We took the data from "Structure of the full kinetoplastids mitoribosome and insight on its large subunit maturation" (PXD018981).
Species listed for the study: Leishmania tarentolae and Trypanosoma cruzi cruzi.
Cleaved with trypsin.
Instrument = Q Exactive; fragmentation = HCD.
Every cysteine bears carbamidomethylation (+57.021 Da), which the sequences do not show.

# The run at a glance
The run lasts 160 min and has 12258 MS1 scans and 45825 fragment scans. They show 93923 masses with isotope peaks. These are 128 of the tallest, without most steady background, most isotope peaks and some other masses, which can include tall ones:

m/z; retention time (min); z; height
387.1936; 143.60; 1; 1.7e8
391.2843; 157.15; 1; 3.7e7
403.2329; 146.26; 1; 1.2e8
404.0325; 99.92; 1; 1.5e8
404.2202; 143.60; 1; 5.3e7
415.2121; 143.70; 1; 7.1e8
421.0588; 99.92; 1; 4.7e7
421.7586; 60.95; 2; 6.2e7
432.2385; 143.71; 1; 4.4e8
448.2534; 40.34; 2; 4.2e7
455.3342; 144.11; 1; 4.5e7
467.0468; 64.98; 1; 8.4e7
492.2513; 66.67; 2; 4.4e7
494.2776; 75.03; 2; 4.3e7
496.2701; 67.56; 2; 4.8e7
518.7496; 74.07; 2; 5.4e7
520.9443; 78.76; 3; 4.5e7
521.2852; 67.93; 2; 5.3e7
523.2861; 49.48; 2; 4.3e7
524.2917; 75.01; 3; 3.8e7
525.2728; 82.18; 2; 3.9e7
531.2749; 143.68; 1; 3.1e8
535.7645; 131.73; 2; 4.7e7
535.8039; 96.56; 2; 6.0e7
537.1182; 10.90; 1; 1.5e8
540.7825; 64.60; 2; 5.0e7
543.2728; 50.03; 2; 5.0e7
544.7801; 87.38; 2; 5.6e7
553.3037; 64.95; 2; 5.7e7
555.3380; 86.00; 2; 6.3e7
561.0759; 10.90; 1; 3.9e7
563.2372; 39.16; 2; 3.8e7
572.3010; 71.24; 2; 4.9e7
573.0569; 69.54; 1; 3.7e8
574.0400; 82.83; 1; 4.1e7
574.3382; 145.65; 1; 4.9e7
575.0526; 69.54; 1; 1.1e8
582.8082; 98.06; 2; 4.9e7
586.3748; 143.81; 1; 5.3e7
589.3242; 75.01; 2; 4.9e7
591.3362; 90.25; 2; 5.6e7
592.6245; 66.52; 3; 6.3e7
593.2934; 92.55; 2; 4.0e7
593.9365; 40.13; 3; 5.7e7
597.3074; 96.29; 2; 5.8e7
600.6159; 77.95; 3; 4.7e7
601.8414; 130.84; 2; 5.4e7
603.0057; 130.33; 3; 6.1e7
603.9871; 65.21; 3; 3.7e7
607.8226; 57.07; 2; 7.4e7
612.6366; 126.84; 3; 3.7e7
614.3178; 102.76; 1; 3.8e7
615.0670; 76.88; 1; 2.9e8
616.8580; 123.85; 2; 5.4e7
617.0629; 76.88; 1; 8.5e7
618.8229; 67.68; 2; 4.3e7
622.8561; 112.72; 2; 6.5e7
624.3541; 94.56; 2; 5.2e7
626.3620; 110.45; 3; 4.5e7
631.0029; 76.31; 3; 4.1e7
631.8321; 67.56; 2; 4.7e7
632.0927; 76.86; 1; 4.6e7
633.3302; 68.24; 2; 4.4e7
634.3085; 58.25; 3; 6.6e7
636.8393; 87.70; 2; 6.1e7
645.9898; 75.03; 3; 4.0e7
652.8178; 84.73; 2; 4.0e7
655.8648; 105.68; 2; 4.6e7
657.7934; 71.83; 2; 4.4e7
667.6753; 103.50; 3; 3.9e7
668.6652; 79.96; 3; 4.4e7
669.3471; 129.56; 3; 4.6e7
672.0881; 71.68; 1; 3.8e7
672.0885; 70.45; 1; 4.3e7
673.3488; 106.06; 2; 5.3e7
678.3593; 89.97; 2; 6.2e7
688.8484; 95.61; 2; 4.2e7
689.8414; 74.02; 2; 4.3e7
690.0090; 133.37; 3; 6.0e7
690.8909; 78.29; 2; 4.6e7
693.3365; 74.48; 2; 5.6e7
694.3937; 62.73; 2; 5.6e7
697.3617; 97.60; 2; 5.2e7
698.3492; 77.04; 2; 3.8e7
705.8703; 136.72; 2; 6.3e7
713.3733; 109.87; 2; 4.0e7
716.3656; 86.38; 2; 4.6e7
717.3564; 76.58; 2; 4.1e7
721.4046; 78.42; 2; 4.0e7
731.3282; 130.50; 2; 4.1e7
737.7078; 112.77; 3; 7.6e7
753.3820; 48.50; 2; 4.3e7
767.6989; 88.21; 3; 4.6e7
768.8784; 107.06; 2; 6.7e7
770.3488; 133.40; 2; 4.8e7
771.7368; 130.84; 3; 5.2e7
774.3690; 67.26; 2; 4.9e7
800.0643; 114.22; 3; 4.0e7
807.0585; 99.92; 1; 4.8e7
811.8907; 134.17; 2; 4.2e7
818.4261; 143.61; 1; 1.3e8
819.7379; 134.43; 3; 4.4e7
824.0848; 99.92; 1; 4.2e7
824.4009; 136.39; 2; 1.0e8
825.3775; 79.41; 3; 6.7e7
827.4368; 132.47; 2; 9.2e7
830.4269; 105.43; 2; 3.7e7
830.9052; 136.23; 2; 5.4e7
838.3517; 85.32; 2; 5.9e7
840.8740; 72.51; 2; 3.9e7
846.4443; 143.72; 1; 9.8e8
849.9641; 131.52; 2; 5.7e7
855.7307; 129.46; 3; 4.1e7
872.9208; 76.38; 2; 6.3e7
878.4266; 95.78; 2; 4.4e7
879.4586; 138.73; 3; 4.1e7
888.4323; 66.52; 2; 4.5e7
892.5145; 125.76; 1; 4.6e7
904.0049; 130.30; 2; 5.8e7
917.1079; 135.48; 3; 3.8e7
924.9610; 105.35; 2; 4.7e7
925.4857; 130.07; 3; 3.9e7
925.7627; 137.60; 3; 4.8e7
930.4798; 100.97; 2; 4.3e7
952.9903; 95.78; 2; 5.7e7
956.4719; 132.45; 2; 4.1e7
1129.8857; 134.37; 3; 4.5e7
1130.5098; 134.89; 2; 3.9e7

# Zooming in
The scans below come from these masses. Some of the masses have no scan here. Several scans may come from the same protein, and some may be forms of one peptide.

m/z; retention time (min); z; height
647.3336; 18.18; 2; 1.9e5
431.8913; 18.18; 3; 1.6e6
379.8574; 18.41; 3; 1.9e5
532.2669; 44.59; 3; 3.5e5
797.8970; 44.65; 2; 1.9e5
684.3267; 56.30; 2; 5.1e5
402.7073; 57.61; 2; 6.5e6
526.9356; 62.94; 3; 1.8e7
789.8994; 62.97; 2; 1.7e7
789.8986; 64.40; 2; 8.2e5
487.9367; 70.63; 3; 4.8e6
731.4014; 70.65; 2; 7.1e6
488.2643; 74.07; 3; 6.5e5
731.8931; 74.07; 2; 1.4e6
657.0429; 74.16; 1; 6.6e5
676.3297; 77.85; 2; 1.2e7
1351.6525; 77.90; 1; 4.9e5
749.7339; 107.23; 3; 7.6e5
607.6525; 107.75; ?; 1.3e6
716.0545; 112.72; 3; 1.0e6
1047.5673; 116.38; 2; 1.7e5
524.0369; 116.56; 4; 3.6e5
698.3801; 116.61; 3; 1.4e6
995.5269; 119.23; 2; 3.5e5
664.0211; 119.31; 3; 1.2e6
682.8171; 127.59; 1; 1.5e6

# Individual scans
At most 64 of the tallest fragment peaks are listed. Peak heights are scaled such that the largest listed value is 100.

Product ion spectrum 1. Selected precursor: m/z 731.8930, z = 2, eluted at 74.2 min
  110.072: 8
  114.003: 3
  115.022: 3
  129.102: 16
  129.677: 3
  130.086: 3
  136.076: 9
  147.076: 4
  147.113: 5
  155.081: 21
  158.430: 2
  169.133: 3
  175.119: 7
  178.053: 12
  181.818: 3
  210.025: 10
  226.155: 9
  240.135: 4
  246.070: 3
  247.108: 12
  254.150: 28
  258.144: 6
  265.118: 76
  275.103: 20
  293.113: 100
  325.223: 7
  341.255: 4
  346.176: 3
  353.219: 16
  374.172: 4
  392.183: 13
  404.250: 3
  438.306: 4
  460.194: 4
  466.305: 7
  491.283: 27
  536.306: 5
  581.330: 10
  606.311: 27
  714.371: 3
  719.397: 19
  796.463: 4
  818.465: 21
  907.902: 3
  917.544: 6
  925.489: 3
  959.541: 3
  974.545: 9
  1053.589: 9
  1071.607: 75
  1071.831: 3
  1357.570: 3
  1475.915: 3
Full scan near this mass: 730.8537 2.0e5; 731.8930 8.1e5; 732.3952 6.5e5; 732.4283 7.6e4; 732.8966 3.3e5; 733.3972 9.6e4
Peptide matches: {"EYVPGVVLN[+0.9840]SKEK": "99%"}
Source protein: Uncharacterized protein (LtaPh_2624200, A0A640KK23)
Matched peaks: y1-18 at 129.102; y1-17 at 130.086; immonium Y at 136.076; y1 at 147.113; int PG at 155.081; int VPG at 254.150; y2-18 at 258.144; a2 at 265.118; b2-18 at 275.103; b2 at 293.113; int VPGV at 353.219; b3-18 at 374.172; b3 at 392.183; y3 at 404.250; int PGVVL at 466.305; y4 at 491.283; y10^2 at 536.306; int PGVVLN[+0.9840] at 581.330; y5 at 606.311; y6 at 719.397; y7 at 818.465; y9 at 974.545; y10-18 at 1053.589; y10 at 1071.607

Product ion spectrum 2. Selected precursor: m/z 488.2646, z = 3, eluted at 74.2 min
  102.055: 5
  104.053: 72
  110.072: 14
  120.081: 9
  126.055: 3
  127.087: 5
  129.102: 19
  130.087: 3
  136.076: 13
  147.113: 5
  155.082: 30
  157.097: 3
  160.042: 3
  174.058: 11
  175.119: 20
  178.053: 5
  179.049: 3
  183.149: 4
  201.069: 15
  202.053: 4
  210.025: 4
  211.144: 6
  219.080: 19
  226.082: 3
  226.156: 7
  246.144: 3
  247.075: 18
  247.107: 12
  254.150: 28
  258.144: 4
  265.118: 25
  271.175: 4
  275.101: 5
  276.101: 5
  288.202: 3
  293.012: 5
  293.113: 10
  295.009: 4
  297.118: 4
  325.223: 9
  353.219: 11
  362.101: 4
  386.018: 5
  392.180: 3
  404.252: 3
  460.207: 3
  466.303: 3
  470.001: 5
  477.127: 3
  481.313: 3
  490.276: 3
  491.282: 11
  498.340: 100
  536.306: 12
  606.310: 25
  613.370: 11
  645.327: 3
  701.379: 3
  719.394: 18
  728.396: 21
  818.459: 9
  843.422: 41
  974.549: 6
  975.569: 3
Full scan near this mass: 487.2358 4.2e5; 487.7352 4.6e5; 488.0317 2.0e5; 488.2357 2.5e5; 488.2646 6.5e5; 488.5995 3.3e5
The same neutral mass as scan 1, at another charge and at about the same time. The peaks in common include that scan's y1, y3, y4, y5, y6, y7, y9 and y10^2.
Peptide matches: {"EYVPGVVLN[+0.9840]SKEK": "99%"}
Source protein: Uncharacterized protein (LtaPh_2624200, A0A640KK23)
Matched peaks: a1 at 102.055; y1-18 at 129.102; y1-17 at 130.087; immonium Y at 136.076; y1 at 147.113; y4^2 at 246.144; int VPG at 254.150; y2-18 at 258.144; a2 at 265.118; b2-18 at 275.101; b2 at 293.113; int VPGV at 353.219; b3 at 392.180; y3 at 404.252; int N[+0.9840]SKE at 460.207; int PGVVL at 466.303; y4 at 491.282; y10^2 at 536.306; y5 at 606.310; b6 at 645.327; y6-18 at 701.379; y6 at 719.394; y7 at 818.459; y9 at 974.549

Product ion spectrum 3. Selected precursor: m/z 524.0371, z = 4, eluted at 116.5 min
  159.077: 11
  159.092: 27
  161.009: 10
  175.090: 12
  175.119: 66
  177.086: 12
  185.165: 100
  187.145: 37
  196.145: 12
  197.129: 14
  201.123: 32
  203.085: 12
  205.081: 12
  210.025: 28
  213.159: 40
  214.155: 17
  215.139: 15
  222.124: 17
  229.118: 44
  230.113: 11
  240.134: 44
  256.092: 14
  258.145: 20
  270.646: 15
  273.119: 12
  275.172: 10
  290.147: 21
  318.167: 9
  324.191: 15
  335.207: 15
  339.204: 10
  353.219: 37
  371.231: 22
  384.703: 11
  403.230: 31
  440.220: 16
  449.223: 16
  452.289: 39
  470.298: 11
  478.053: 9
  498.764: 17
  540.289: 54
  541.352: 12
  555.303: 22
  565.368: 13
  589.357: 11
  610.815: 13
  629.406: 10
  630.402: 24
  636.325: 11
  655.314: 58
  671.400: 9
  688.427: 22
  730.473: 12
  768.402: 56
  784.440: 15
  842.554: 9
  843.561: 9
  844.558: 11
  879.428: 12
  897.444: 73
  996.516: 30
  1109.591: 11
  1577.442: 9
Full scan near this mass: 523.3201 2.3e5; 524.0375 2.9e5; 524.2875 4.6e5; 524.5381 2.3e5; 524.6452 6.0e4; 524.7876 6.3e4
Peptide matches: {"EKLVLDGTQLVELDHIDR": "99%"}
Source protein: Uncharacterized protein (LtaPh_2624200, A0A640KK23)
Matched peaks: int GT at 159.077; y1 at 175.119; int LV-28 at 185.165; int LD-28 at 201.123; int LV at 213.159; int LD at 229.118; int TQ at 230.113; b2-18 at 240.134; b2 at 258.145; y4^2 at 270.646; y2-17 at 273.119; y2 at 290.147; b3-18 at 353.219; b3 at 371.231; y6^2 at 384.703; y3 at 403.230; y7-18^2 at 440.220; y7^2 at 449.223; b4-18 at 452.289; b4 at 470.298; y8^2 at 498.764; y4 at 540.289; y9^2 at 555.303; b5-18 at 565.368; y10-17^2 at 610.815; y5 at 655.314; y6 at 768.402; y7-18 at 879.428; y7 at 897.444; y8 at 996.516; y9 at 1109.591

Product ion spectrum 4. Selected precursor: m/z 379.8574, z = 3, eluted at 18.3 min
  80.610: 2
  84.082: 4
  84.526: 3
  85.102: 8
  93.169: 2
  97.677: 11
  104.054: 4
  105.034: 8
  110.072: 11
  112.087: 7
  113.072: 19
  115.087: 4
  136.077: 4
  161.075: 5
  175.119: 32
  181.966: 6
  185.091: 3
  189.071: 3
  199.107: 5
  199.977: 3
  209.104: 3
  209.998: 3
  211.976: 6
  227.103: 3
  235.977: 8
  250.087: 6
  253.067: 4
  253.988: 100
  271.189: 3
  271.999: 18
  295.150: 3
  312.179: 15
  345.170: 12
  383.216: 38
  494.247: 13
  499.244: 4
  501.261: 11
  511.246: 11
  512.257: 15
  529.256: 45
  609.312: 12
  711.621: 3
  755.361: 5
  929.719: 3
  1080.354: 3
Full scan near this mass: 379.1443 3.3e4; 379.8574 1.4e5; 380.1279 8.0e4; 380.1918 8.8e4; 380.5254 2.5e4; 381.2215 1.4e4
Peptide matches: {"GMRPSPEAHR": "99%"}
Source protein: Uncharacterized protein (LtaPh_2624200, A0A640KK23)
Matched peaks: immonium M at 104.054; immonium H at 110.072; immonium R-17 at 112.087; a2 at 161.075; y1 at 175.119; int PS at 185.091; b2 at 189.071; int PE-28 at 199.107; int AH at 209.104; int PE at 227.103; y2-17 at 295.150; y2 at 312.179; b3 at 345.170; y3 at 383.216; y4-18 at 494.247; a5 at 501.261; b5-18 at 511.246; y4 at 512.257; b5 at 529.256; y5 at 609.312; b7 at 755.361

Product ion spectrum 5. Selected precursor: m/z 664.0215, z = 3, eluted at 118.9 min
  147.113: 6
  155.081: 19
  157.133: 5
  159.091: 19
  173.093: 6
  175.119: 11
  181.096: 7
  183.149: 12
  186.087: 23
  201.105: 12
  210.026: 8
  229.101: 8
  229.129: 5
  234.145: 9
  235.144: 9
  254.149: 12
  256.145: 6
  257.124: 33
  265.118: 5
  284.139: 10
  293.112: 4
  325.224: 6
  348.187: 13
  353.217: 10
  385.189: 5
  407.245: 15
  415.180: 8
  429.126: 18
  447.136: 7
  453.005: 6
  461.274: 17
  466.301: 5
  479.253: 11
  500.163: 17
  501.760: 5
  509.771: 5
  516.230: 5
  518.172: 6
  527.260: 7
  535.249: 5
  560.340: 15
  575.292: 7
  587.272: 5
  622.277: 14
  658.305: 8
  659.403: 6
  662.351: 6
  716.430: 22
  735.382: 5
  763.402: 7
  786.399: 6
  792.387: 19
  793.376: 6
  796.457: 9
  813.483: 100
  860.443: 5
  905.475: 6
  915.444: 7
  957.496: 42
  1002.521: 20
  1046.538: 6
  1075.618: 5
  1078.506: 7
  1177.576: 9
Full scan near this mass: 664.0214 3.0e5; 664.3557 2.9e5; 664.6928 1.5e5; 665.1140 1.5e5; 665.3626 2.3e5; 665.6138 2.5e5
Peptide matches: {"MPWTAAKEYVPGVVLNSK": "99%"}
Source protein: Uncharacterized protein (LtaPh_2624200, A0A640KK23)
Matched peaks: y1 at 147.113; int PG at 155.081; immonium W at 159.091; int TA at 173.093; a2 at 201.105; b2 at 229.101; y2 at 234.145; int VPG at 254.149; int PW-28 at 256.145; int EY-28 at 265.118; int PW at 284.139; int EY at 293.112; y3 at 348.187; int VPGV at 353.217; b7-17^2 at 385.189; y8^2 at 407.245; b3 at 415.180; y4 at 461.274; int PGVVL at 466.301; b4 at 516.230; int PWTAA at 527.260; y5 at 560.340; b5 at 587.272; b6 at 658.305; y6 at 659.403; y7 at 716.430; b7 at 786.399; y8-17 at 796.457; y8 at 813.483; b8 at 915.444; y10 at 1075.618; b9 at 1078.506; b10 at 1177.576

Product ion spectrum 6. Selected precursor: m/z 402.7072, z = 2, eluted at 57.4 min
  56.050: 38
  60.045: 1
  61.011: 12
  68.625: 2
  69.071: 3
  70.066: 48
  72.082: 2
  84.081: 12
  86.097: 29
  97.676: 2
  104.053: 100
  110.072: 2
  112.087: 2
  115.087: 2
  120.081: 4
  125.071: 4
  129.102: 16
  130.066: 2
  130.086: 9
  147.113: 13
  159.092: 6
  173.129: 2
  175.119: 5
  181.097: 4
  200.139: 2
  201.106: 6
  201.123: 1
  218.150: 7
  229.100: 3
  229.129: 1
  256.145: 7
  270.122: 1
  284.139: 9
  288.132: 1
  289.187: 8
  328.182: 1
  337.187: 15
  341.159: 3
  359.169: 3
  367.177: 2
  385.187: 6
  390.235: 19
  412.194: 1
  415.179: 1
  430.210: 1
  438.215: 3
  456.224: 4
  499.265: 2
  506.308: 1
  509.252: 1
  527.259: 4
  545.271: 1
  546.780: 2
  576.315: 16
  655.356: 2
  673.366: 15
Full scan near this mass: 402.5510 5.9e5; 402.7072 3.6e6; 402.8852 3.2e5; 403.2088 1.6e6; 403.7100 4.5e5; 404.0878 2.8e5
Against scan 5, this peptide measures about 1185.64 Da lighter. Recurring here: scan 5's b2, b3 and y1.
Peptide matches: {"MPWTAAK": "99%"}
Source protein: Uncharacterized protein (LtaPh_2624200, A0A640KK23)
Matched peaks: immonium P at 70.066; immonium K-17 at 84.081; immonium M at 104.053; y1-18 at 129.102; y1-17 at 130.086; y1 at 147.113; immonium W at 159.092; y2-18 at 200.139; a2 at 201.106; y2-17 at 201.123; y2 at 218.150; b2 at 229.100; int PW-28 at 256.145; int WT-18 at 270.122; int PW at 284.139; int WT at 288.132; y3 at 289.187; y6-18^2 at 328.182; y6^2 at 337.187; int WTA-18 at 341.159; int WTA at 359.169; int PWT-18 at 367.177; int PWT at 385.187; y4 at 390.235; b3 at 415.179; int WTAA at 430.210; int PWTA at 456.224; int PWTAA at 527.259; y5 at 576.315; y6-18 at 655.356; y6 at 673.366

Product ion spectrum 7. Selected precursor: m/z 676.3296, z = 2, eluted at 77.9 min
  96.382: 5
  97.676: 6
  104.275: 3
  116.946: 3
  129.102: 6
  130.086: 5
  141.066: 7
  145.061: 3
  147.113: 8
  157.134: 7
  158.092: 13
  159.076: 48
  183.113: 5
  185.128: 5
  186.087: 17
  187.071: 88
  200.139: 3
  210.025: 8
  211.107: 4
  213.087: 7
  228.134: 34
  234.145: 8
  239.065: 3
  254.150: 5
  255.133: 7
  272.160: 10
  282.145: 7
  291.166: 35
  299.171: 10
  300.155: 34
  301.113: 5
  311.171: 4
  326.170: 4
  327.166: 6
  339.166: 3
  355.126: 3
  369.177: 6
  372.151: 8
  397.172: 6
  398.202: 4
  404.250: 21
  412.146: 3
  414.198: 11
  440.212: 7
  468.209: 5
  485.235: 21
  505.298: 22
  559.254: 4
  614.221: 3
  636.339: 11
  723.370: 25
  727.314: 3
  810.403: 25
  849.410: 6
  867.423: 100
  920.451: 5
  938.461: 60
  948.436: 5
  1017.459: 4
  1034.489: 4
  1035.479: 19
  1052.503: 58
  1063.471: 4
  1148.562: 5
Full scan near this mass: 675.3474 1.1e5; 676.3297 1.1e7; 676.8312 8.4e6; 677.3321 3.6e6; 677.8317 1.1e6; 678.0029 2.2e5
Peptide matches: {"DALNAGSSMTLGSK": "99%"}
Source protein: Uncharacterized protein (LtaPh_2624200, A0A640KK23)
Matched peaks: y1-18 at 129.102; y1-17 at 130.086; int GS at 145.061; y1 at 147.113; int AL-28 at 157.134; int NA-28 at 158.092; a2 at 159.076; int AL at 185.128; int NA at 186.087; b2 at 187.071; int LN-28 at 200.139; int LN at 228.134; y2 at 234.145; a3 at 272.160; b3-18 at 282.145; y3 at 291.166; int ALN at 299.171; b3 at 300.155; b4-17 at 397.172; y4 at 404.250; b4 at 414.198; b5-17 at 468.209; b5 at 485.235; y5 at 505.298; y6 at 636.339; y7 at 723.370; y8 at 810.403; y9-18 at 849.410; y9 at 867.423; y10-18 at 920.451; y10 at 938.461; y11-18 at 1034.489; y11-17 at 1035.479; y11 at 1052.503; y12-17 at 1148.562

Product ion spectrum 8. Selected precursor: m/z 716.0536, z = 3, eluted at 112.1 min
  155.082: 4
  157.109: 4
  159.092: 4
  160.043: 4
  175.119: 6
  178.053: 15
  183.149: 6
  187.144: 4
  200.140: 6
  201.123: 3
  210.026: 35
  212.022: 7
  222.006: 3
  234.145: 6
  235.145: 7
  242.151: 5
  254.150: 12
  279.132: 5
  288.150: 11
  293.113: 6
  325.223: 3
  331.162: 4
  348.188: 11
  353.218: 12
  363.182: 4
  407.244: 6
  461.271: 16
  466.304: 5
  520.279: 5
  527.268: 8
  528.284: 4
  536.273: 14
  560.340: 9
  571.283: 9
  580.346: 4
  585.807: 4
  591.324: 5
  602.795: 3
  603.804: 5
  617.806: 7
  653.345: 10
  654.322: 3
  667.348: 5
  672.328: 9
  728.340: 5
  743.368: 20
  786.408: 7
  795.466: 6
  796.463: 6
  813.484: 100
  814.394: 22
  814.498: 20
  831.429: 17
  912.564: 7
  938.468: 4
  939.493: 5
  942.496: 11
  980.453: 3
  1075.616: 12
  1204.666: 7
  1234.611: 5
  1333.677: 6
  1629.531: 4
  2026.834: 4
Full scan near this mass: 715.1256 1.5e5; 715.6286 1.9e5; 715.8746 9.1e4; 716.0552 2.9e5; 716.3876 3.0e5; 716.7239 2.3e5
Against scan 5, the neutral mass is about 156.10 Da heavier. Shared peaks include that scan's y2, y3, y4, y5, y8, y8^2 and y10. Moved by the same mass: scan 5's b3 to 571.283 (b4 here), b4 to 672.328 (b5 here), b5 to 743.368 (b6 here), b6 to 814.394 (b7 here), b7 to 942.496 (b8 here).
Peptide matches: {"RMPWTAAKEYVPGVVLNSK": "99%"}
Source protein: Uncharacterized protein (LtaPh_2624200, A0A640KK23)
Matched peaks: int PG at 155.082; immonium W at 159.092; int AK at 200.140; y2 at 234.145; int VPG at 254.150; b2 at 288.150; int EY at 293.113; y3-17 at 331.162; y3 at 348.188; int VPGV at 353.218; b6-18^2 at 363.182; y8^2 at 407.244; y4 at 461.271; int PGVVL at 466.304; int KEYV at 520.279; b9-18^2 at 527.268; b9^2 at 536.273; y5 at 560.340; b4 at 571.283; int PGVVLN at 580.346; b10^2 at 617.806; b5-18 at 654.322; b11^2 at 667.348; b5 at 672.328; b6 at 743.368; a7 at 786.408; y8-18 at 795.466; y8-17 at 796.463; y8 at 813.484; b7 at 814.394; y9 at 912.564; b8 at 942.496; y10 at 1075.616; y11 at 1204.666; b10 at 1234.611; b11 at 1333.677

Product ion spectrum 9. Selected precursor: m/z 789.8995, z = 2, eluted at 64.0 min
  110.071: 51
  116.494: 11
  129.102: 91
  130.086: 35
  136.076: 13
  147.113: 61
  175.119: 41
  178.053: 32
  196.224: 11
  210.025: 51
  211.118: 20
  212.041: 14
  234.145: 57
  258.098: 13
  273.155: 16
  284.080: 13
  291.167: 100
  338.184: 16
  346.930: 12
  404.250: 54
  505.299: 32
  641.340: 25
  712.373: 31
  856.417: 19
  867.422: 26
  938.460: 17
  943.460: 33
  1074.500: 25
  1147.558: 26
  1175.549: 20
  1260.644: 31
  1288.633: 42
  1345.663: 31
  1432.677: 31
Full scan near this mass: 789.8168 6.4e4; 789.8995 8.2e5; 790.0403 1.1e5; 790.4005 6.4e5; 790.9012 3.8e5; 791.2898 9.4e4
Compared with scan 7, this peptide measures about 227.14 Da heavier. Recurring here: that scan's y1, y2, y3, y4, y5, y9 and y10. Shifted by that mass: scan 7's b4 to 641.340 (b6 here), b5 to 712.373 (b7 here).
Peptide matches: {"ARDALNAGSSMTLGSK": "99%"}
Source protein: Uncharacterized protein (LtaPh_2624200, A0A640KK23)
Matched peaks: y1-18 at 129.102; y1-17 at 130.086; y1 at 147.113; b2-17 at 211.118; y2 at 234.145; y3-18 at 273.155; y3 at 291.167; y4 at 404.250; y5 at 505.299; b6 at 641.340; b7 at 712.373; y9 at 867.422; y10 at 938.460; b10 at 943.460; b11 at 1074.500; a12 at 1147.558; b12 at 1175.549; a13 at 1260.644; b13 at 1288.633; b14 at 1345.663; b15 at 1432.677

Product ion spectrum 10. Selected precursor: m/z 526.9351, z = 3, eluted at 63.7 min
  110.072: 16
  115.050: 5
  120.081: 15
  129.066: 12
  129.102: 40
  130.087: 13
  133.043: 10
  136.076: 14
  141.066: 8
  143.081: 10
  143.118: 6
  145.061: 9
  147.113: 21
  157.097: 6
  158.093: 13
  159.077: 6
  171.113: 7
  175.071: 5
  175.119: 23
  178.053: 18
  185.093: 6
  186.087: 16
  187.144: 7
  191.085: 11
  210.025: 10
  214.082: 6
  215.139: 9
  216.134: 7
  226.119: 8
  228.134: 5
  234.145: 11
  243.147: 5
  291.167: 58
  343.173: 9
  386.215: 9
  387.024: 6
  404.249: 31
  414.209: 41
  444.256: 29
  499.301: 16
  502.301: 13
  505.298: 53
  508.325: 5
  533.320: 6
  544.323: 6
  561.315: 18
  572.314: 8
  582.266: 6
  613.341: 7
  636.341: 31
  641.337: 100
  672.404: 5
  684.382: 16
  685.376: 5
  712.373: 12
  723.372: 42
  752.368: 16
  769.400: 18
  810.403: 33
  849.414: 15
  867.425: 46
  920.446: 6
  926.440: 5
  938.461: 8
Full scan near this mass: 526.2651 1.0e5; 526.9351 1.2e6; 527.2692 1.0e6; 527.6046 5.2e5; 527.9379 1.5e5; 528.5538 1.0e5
Same neutral mass as scan 9, in a different charge state and at about the same time. Recurring here: that scan's b7, y1, y2, y3, y4, y5, y9 and y10.
Peptide matches: {"ARDALNAGSSMTLGSK": "99%"}
Source protein: Uncharacterized protein (LtaPh_2624200, A0A640KK23)
Matched peaks: int AG at 129.066; y1-18 at 129.102; y1-17 at 130.087; int LG-28 at 143.118; int GS at 145.061; y1 at 147.113; int NA-28 at 158.093; int LG at 171.113; int SS at 175.071; int NA at 186.087; int TL-28 at 187.144; int TL at 215.139; y2-18 at 216.134; int LN at 228.134; y2 at 234.145; y3 at 291.167; b3 at 343.173; a4 at 386.215; y4 at 404.249; b4 at 414.209; y5 at 505.298; a6 at 613.341; y6 at 636.341; b6 at 641.337; a7 at 684.382; b7 at 712.373; y7 at 723.372; b8-17 at 752.368; b8 at 769.400; y8 at 810.403; y9-18 at 849.414; y9 at 867.425; y10-18 at 920.446; b10-17 at 926.440; y10 at 938.461

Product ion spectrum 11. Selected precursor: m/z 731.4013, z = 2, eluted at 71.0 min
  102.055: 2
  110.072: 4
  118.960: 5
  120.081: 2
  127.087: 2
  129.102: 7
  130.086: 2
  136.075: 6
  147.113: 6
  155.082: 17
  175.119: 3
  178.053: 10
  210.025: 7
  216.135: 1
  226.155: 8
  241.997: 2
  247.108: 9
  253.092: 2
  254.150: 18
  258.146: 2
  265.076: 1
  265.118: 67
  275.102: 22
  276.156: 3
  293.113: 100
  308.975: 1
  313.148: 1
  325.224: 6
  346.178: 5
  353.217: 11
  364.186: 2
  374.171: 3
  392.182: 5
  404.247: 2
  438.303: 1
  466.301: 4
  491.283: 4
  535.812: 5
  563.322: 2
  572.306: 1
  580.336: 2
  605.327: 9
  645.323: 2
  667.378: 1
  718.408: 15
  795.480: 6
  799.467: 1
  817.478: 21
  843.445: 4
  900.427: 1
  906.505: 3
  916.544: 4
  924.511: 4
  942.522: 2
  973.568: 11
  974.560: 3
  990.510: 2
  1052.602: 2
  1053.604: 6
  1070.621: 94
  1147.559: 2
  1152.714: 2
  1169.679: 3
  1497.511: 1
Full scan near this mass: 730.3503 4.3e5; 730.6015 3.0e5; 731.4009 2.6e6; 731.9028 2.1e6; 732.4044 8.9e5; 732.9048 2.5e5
Against scan 1, this peptide measures about 0.98 Da lighter. The peaks in common include scan 1's b2, b3, y1, y3 and y4. Moved by the same mass: scan 1's y5 to 605.327, y6 to 718.408, y7 to 817.478, y9 to 973.568, y10 to 1070.621.
Peptide matches: {"EYVPGVVLNSKEK": "99%"}
Source protein: Uncharacterized protein (LtaPh_2624200, A0A640KK23)
Matched peaks: a1 at 102.055; int PG-28 at 127.087; y1-18 at 129.102; y1-17 at 130.086; immonium Y at 136.075; y1 at 147.113; int PG at 155.082; int SK at 216.135; int VPG at 254.150; y2-18 at 258.146; a2 at 265.118; b2-18 at 275.102; y2 at 276.156; b2 at 293.113; int VPGV at 353.217; a3 at 364.186; b3-18 at 374.171; b3 at 392.182; y3 at 404.247; int PGVVL at 466.301; y4 at 491.283; y10^2 at 535.812; y5 at 605.327; b6 at 645.323; y6 at 718.408; y7-18 at 799.467; y7 at 817.478; y8 at 916.544; y9 at 973.568; y10-18 at 1052.602; y10-17 at 1053.604; y10 at 1070.621; y11 at 1169.679

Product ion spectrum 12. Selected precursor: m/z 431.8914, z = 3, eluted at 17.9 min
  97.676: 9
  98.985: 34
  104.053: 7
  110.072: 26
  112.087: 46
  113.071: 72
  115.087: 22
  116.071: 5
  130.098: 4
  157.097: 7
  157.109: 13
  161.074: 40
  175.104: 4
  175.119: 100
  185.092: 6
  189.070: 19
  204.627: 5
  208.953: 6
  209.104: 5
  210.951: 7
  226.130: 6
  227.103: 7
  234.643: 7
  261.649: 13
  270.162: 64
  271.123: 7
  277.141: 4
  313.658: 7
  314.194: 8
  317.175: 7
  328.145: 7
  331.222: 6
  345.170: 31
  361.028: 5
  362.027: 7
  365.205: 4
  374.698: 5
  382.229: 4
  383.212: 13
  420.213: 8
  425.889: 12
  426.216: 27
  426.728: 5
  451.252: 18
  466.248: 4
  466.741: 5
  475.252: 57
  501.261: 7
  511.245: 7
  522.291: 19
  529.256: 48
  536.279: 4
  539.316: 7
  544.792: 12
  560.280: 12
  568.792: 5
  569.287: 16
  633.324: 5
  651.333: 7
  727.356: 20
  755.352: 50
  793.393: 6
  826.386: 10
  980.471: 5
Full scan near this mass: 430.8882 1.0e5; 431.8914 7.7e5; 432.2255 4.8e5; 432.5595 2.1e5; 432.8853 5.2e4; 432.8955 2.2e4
Relative to scan 4, this peptide measures about 156.10 Da heavier. Recurring here: scan 4's b2, b3, b5, b7 and y1. Moved by the same mass: scan 4's y3 to 539.316 (y4 here).
Peptide matches: {"GMRPSPEAHRR": "99%"}
Source protein: Uncharacterized protein (LtaPh_2624200, A0A640KK23)
Matched peaks: immonium M at 104.053; immonium H at 110.072; immonium R-17 at 112.087; int PS-28 at 157.097; y1-18 at 157.109; a2 at 161.074; y1 at 175.119; int PS at 185.092; b2 at 189.070; int AH at 209.104; y3-17^2 at 226.130; int PE at 227.103; y3^2 at 234.643; y4-17^2 at 261.649; y4^2 at 270.162; b6^2 at 313.658; y2-17 at 314.194; a3 at 317.175; b3-17 at 328.145; y2 at 331.222; b3 at 345.170; int AHR at 365.205; y6-17^2 at 374.698; y6^2 at 383.212; precursor-18^3 at 425.889; precursor-17^3 at 426.216; y7^2 at 426.728; y3-17 at 451.252; y8-18^2 at 466.248; y8-17^2 at 466.741; y8^2 at 475.252; a5 at 501.261; b5-18 at 511.245; y4-17 at 522.291; b5 at 529.256; y4 at 539.316; y9-17^2 at 544.792; b10^2 at 560.280; y5-17 at 651.333; a7 at 727.356; b7 at 755.352; b8 at 826.386

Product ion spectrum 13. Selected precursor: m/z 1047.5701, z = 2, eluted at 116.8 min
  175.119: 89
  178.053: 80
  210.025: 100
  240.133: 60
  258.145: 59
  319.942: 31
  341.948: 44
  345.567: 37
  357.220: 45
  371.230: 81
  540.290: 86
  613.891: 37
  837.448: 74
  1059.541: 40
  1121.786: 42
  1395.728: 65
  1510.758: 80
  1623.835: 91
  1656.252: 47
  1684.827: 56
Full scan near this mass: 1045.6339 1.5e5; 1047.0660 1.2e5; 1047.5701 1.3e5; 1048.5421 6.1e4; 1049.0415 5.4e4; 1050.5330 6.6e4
Peptide matches: {"EKLVLDGTQLVELDHIDR as its M+1 isotope": "90%"}
Source protein: Uncharacterized protein (LtaPh_2624200, A0A640KK23)
Matched peaks: y1 at 175.119; b2-18 at 240.133; b2 at 258.145; b3 at 371.230; y4 at 540.290; b15-17^2 at 837.448; y12 at 1395.728; y13 at 1510.758; y14 at 1623.835

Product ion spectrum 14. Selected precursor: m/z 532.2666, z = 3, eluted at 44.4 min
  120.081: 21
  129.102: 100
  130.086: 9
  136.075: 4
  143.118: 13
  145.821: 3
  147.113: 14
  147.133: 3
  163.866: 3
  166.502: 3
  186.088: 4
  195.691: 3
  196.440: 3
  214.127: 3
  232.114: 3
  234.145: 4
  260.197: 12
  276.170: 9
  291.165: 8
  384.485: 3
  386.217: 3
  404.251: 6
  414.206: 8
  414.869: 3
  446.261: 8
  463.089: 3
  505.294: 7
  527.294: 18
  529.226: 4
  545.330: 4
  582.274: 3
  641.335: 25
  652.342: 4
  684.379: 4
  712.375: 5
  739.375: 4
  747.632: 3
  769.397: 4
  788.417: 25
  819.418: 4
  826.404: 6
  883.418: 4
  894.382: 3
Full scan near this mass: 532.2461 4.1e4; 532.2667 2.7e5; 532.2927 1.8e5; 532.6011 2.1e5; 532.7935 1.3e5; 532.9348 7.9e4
Compared with scan 9, the neutral mass is about 15.99 Da heavier. The peaks in common include scan 9's b6, b7, y1, y2, y3, y4 and y5. Shifted by that mass: that scan's y9 to 883.418.
Peptide matches: {"ARDALNAGSSM[+15.9949]TLGSK": "99%"}
Source protein: Uncharacterized protein (LtaPh_2624200, A0A640KK23)
Matched peaks: y1-18 at 129.102; y1-17 at 130.086; y1 at 147.113; y2 at 234.145; y3 at 291.165; a4 at 386.217; y4 at 404.251; b4 at 414.206; y5 at 505.294; b5 at 527.294; b6 at 641.335; y6 at 652.342; a7 at 684.379; b7 at 712.375; y7 at 739.375; b8 at 769.397; y9-64 at 819.418; y8 at 826.404; y9 at 883.418

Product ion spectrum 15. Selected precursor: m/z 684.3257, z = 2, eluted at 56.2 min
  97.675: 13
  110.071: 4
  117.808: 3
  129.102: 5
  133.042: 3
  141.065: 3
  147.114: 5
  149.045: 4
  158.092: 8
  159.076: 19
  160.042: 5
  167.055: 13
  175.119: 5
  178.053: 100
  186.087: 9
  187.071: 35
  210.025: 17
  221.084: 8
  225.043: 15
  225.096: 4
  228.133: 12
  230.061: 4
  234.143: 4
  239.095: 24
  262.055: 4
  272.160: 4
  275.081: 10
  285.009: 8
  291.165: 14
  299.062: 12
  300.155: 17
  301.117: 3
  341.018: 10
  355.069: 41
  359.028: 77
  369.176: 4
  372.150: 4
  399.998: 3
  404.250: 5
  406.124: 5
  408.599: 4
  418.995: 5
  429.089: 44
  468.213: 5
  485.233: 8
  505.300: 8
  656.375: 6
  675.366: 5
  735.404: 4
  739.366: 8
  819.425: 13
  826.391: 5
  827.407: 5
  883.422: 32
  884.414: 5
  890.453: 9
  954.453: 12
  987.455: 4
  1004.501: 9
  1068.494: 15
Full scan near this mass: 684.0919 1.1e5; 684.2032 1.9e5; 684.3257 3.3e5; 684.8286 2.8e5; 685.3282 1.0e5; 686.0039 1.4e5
Relative to scan 7, the neutral mass is about 15.99 Da heavier. The peaks in common include scan 7's b2, b3, b5, y1, y2, y3, y4 and y5. Moved by the same mass: scan 7's y7 to 739.366, y8 to 826.391, y9 to 883.422, y10 to 954.453, y11 to 1068.494.
Peptide matches: {"DALNAGSSM[+15.9949]TLGSK": "99%"}
Source protein: Uncharacterized protein (LtaPh_2624200, A0A640KK23)
Matched peaks: y1-18 at 129.102; y1 at 147.114; a2 at 159.076; b2 at 187.071; y2 at 234.143; a3 at 272.160; y3 at 291.165; b3 at 300.155; y4 at 404.250; b5-17 at 468.213; b5 at 485.233; y5 at 505.300; y7-64 at 675.366; y7 at 739.366; y8 at 826.391; y9 at 883.422; y10-64 at 890.453; y10 at 954.453; y11-64 at 1004.501; y11 at 1068.494

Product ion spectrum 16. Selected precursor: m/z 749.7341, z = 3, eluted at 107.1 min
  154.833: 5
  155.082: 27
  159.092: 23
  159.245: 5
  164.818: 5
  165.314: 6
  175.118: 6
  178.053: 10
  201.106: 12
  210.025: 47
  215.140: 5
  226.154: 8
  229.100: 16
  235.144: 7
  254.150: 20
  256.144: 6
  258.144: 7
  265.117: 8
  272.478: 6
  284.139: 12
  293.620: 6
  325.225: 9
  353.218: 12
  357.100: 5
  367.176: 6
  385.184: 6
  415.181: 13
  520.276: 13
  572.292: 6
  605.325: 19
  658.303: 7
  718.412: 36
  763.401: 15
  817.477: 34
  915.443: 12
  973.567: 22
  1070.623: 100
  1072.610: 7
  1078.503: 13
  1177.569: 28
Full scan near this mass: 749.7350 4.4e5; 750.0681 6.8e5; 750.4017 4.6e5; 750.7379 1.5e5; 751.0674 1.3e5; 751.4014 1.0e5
Against scan 5, the neutral mass is about 257.14 Da heavier. The peaks in common include scan 5's b2, b3, b6, b8, b9 and b10. Shifted by that mass: that scan's y3 to 605.325 (y5 here), y4 to 718.412 (y6 here), y5 to 817.477 (y7 here), y7 to 973.567 (y9 here), y8 to 1070.623 (y10 here).
Peptide matches: {"MPWTAAKEYVPGVVLNSKEK": "99%"}
Source protein: Uncharacterized protein (LtaPh_2624200, A0A640KK23)
Matched peaks: int PG at 155.082; immonium W at 159.092; a2 at 201.106; b2 at 229.100; int VPG at 254.150; int PW-28 at 256.144; y2-18 at 258.144; int PW at 284.139; int VPGV at 353.218; b7-17^2 at 385.184; b3 at 415.181; int KEYV at 520.276; y5 at 605.325; b6 at 658.303; y6 at 718.412; y7 at 817.477; b8 at 915.443; y9 at 973.567; y10 at 1070.623; b9 at 1078.503; b10 at 1177.569

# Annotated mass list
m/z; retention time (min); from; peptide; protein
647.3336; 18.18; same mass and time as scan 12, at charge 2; GMRPSPEAHRR; Uncharacterized protein (A0A640KK23)
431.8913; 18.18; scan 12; GMRPSPEAHRR; Uncharacterized protein (A0A640KK23)
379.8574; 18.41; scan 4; GMRPSPEAHR; Uncharacterized protein (A0A640KK23)
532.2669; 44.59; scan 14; ARDALNAGSSM[+15.9949]TLGSK; Uncharacterized protein (A0A640KK23)
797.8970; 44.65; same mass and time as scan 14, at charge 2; ARDALNAGSSM[+15.9949]TLGSK; Uncharacterized protein (A0A640KK23)
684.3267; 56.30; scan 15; DALNAGSSM[+15.9949]TLGSK; Uncharacterized protein (A0A640KK23)
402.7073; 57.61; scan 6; MPWTAAK; Uncharacterized protein (A0A640KK23)
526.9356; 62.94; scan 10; ARDALNAGSSMTLGSK; Uncharacterized protein (A0A640KK23)
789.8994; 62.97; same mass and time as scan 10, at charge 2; ARDALNAGSSMTLGSK; Uncharacterized protein (A0A640KK23)
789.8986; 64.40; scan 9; ARDALNAGSSMTLGSK; Uncharacterized protein (A0A640KK23)
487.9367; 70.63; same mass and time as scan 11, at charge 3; EYVPGVVLNSKEK; Uncharacterized protein (A0A640KK23)
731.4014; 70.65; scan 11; EYVPGVVLNSKEK; Uncharacterized protein (A0A640KK23)
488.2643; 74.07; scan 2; EYVPGVVLN[+0.9840]SKEK; Uncharacterized protein (A0A640KK23)
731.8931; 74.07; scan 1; EYVPGVVLN[+0.9840]SKEK; Uncharacterized protein (A0A640KK23)
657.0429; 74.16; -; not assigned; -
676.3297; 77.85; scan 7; DALNAGSSMTLGSK; Uncharacterized protein (A0A640KK23)
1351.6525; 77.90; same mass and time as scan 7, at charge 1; DALNAGSSMTLGSK; Uncharacterized protein (A0A640KK23)
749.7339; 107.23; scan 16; MPWTAAKEYVPGVVLNSKEK; Uncharacterized protein (A0A640KK23)
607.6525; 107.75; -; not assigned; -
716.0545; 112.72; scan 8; RMPWTAAKEYVPGVVLNSK; Uncharacterized protein (A0A640KK23)
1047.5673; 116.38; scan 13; EKLVLDGTQLVELDHIDR as its M+1 isotope; Uncharacterized protein (A0A640KK23)
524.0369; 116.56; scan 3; EKLVLDGTQLVELDHIDR; Uncharacterized protein (A0A640KK23)
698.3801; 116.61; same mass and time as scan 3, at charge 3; EKLVLDGTQLVELDHIDR; Uncharacterized protein (A0A640KK23)
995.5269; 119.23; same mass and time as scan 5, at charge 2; MPWTAAKEYVPGVVLNSK; Uncharacterized protein (A0A640KK23)
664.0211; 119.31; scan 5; MPWTAAKEYVPGVVLNSK; Uncharacterized protein (A0A640KK23)
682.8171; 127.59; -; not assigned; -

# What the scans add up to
- Scans 1, 2, 3, 4, 5, 6, 7, 8, 9, 10, 11, 12, 13, 14, 15 and 16: 10 peptides of Uncharacterized protein (LtaPh_2624200, A0A640KK23). These scans cover residues 10-73 of its 267 residues.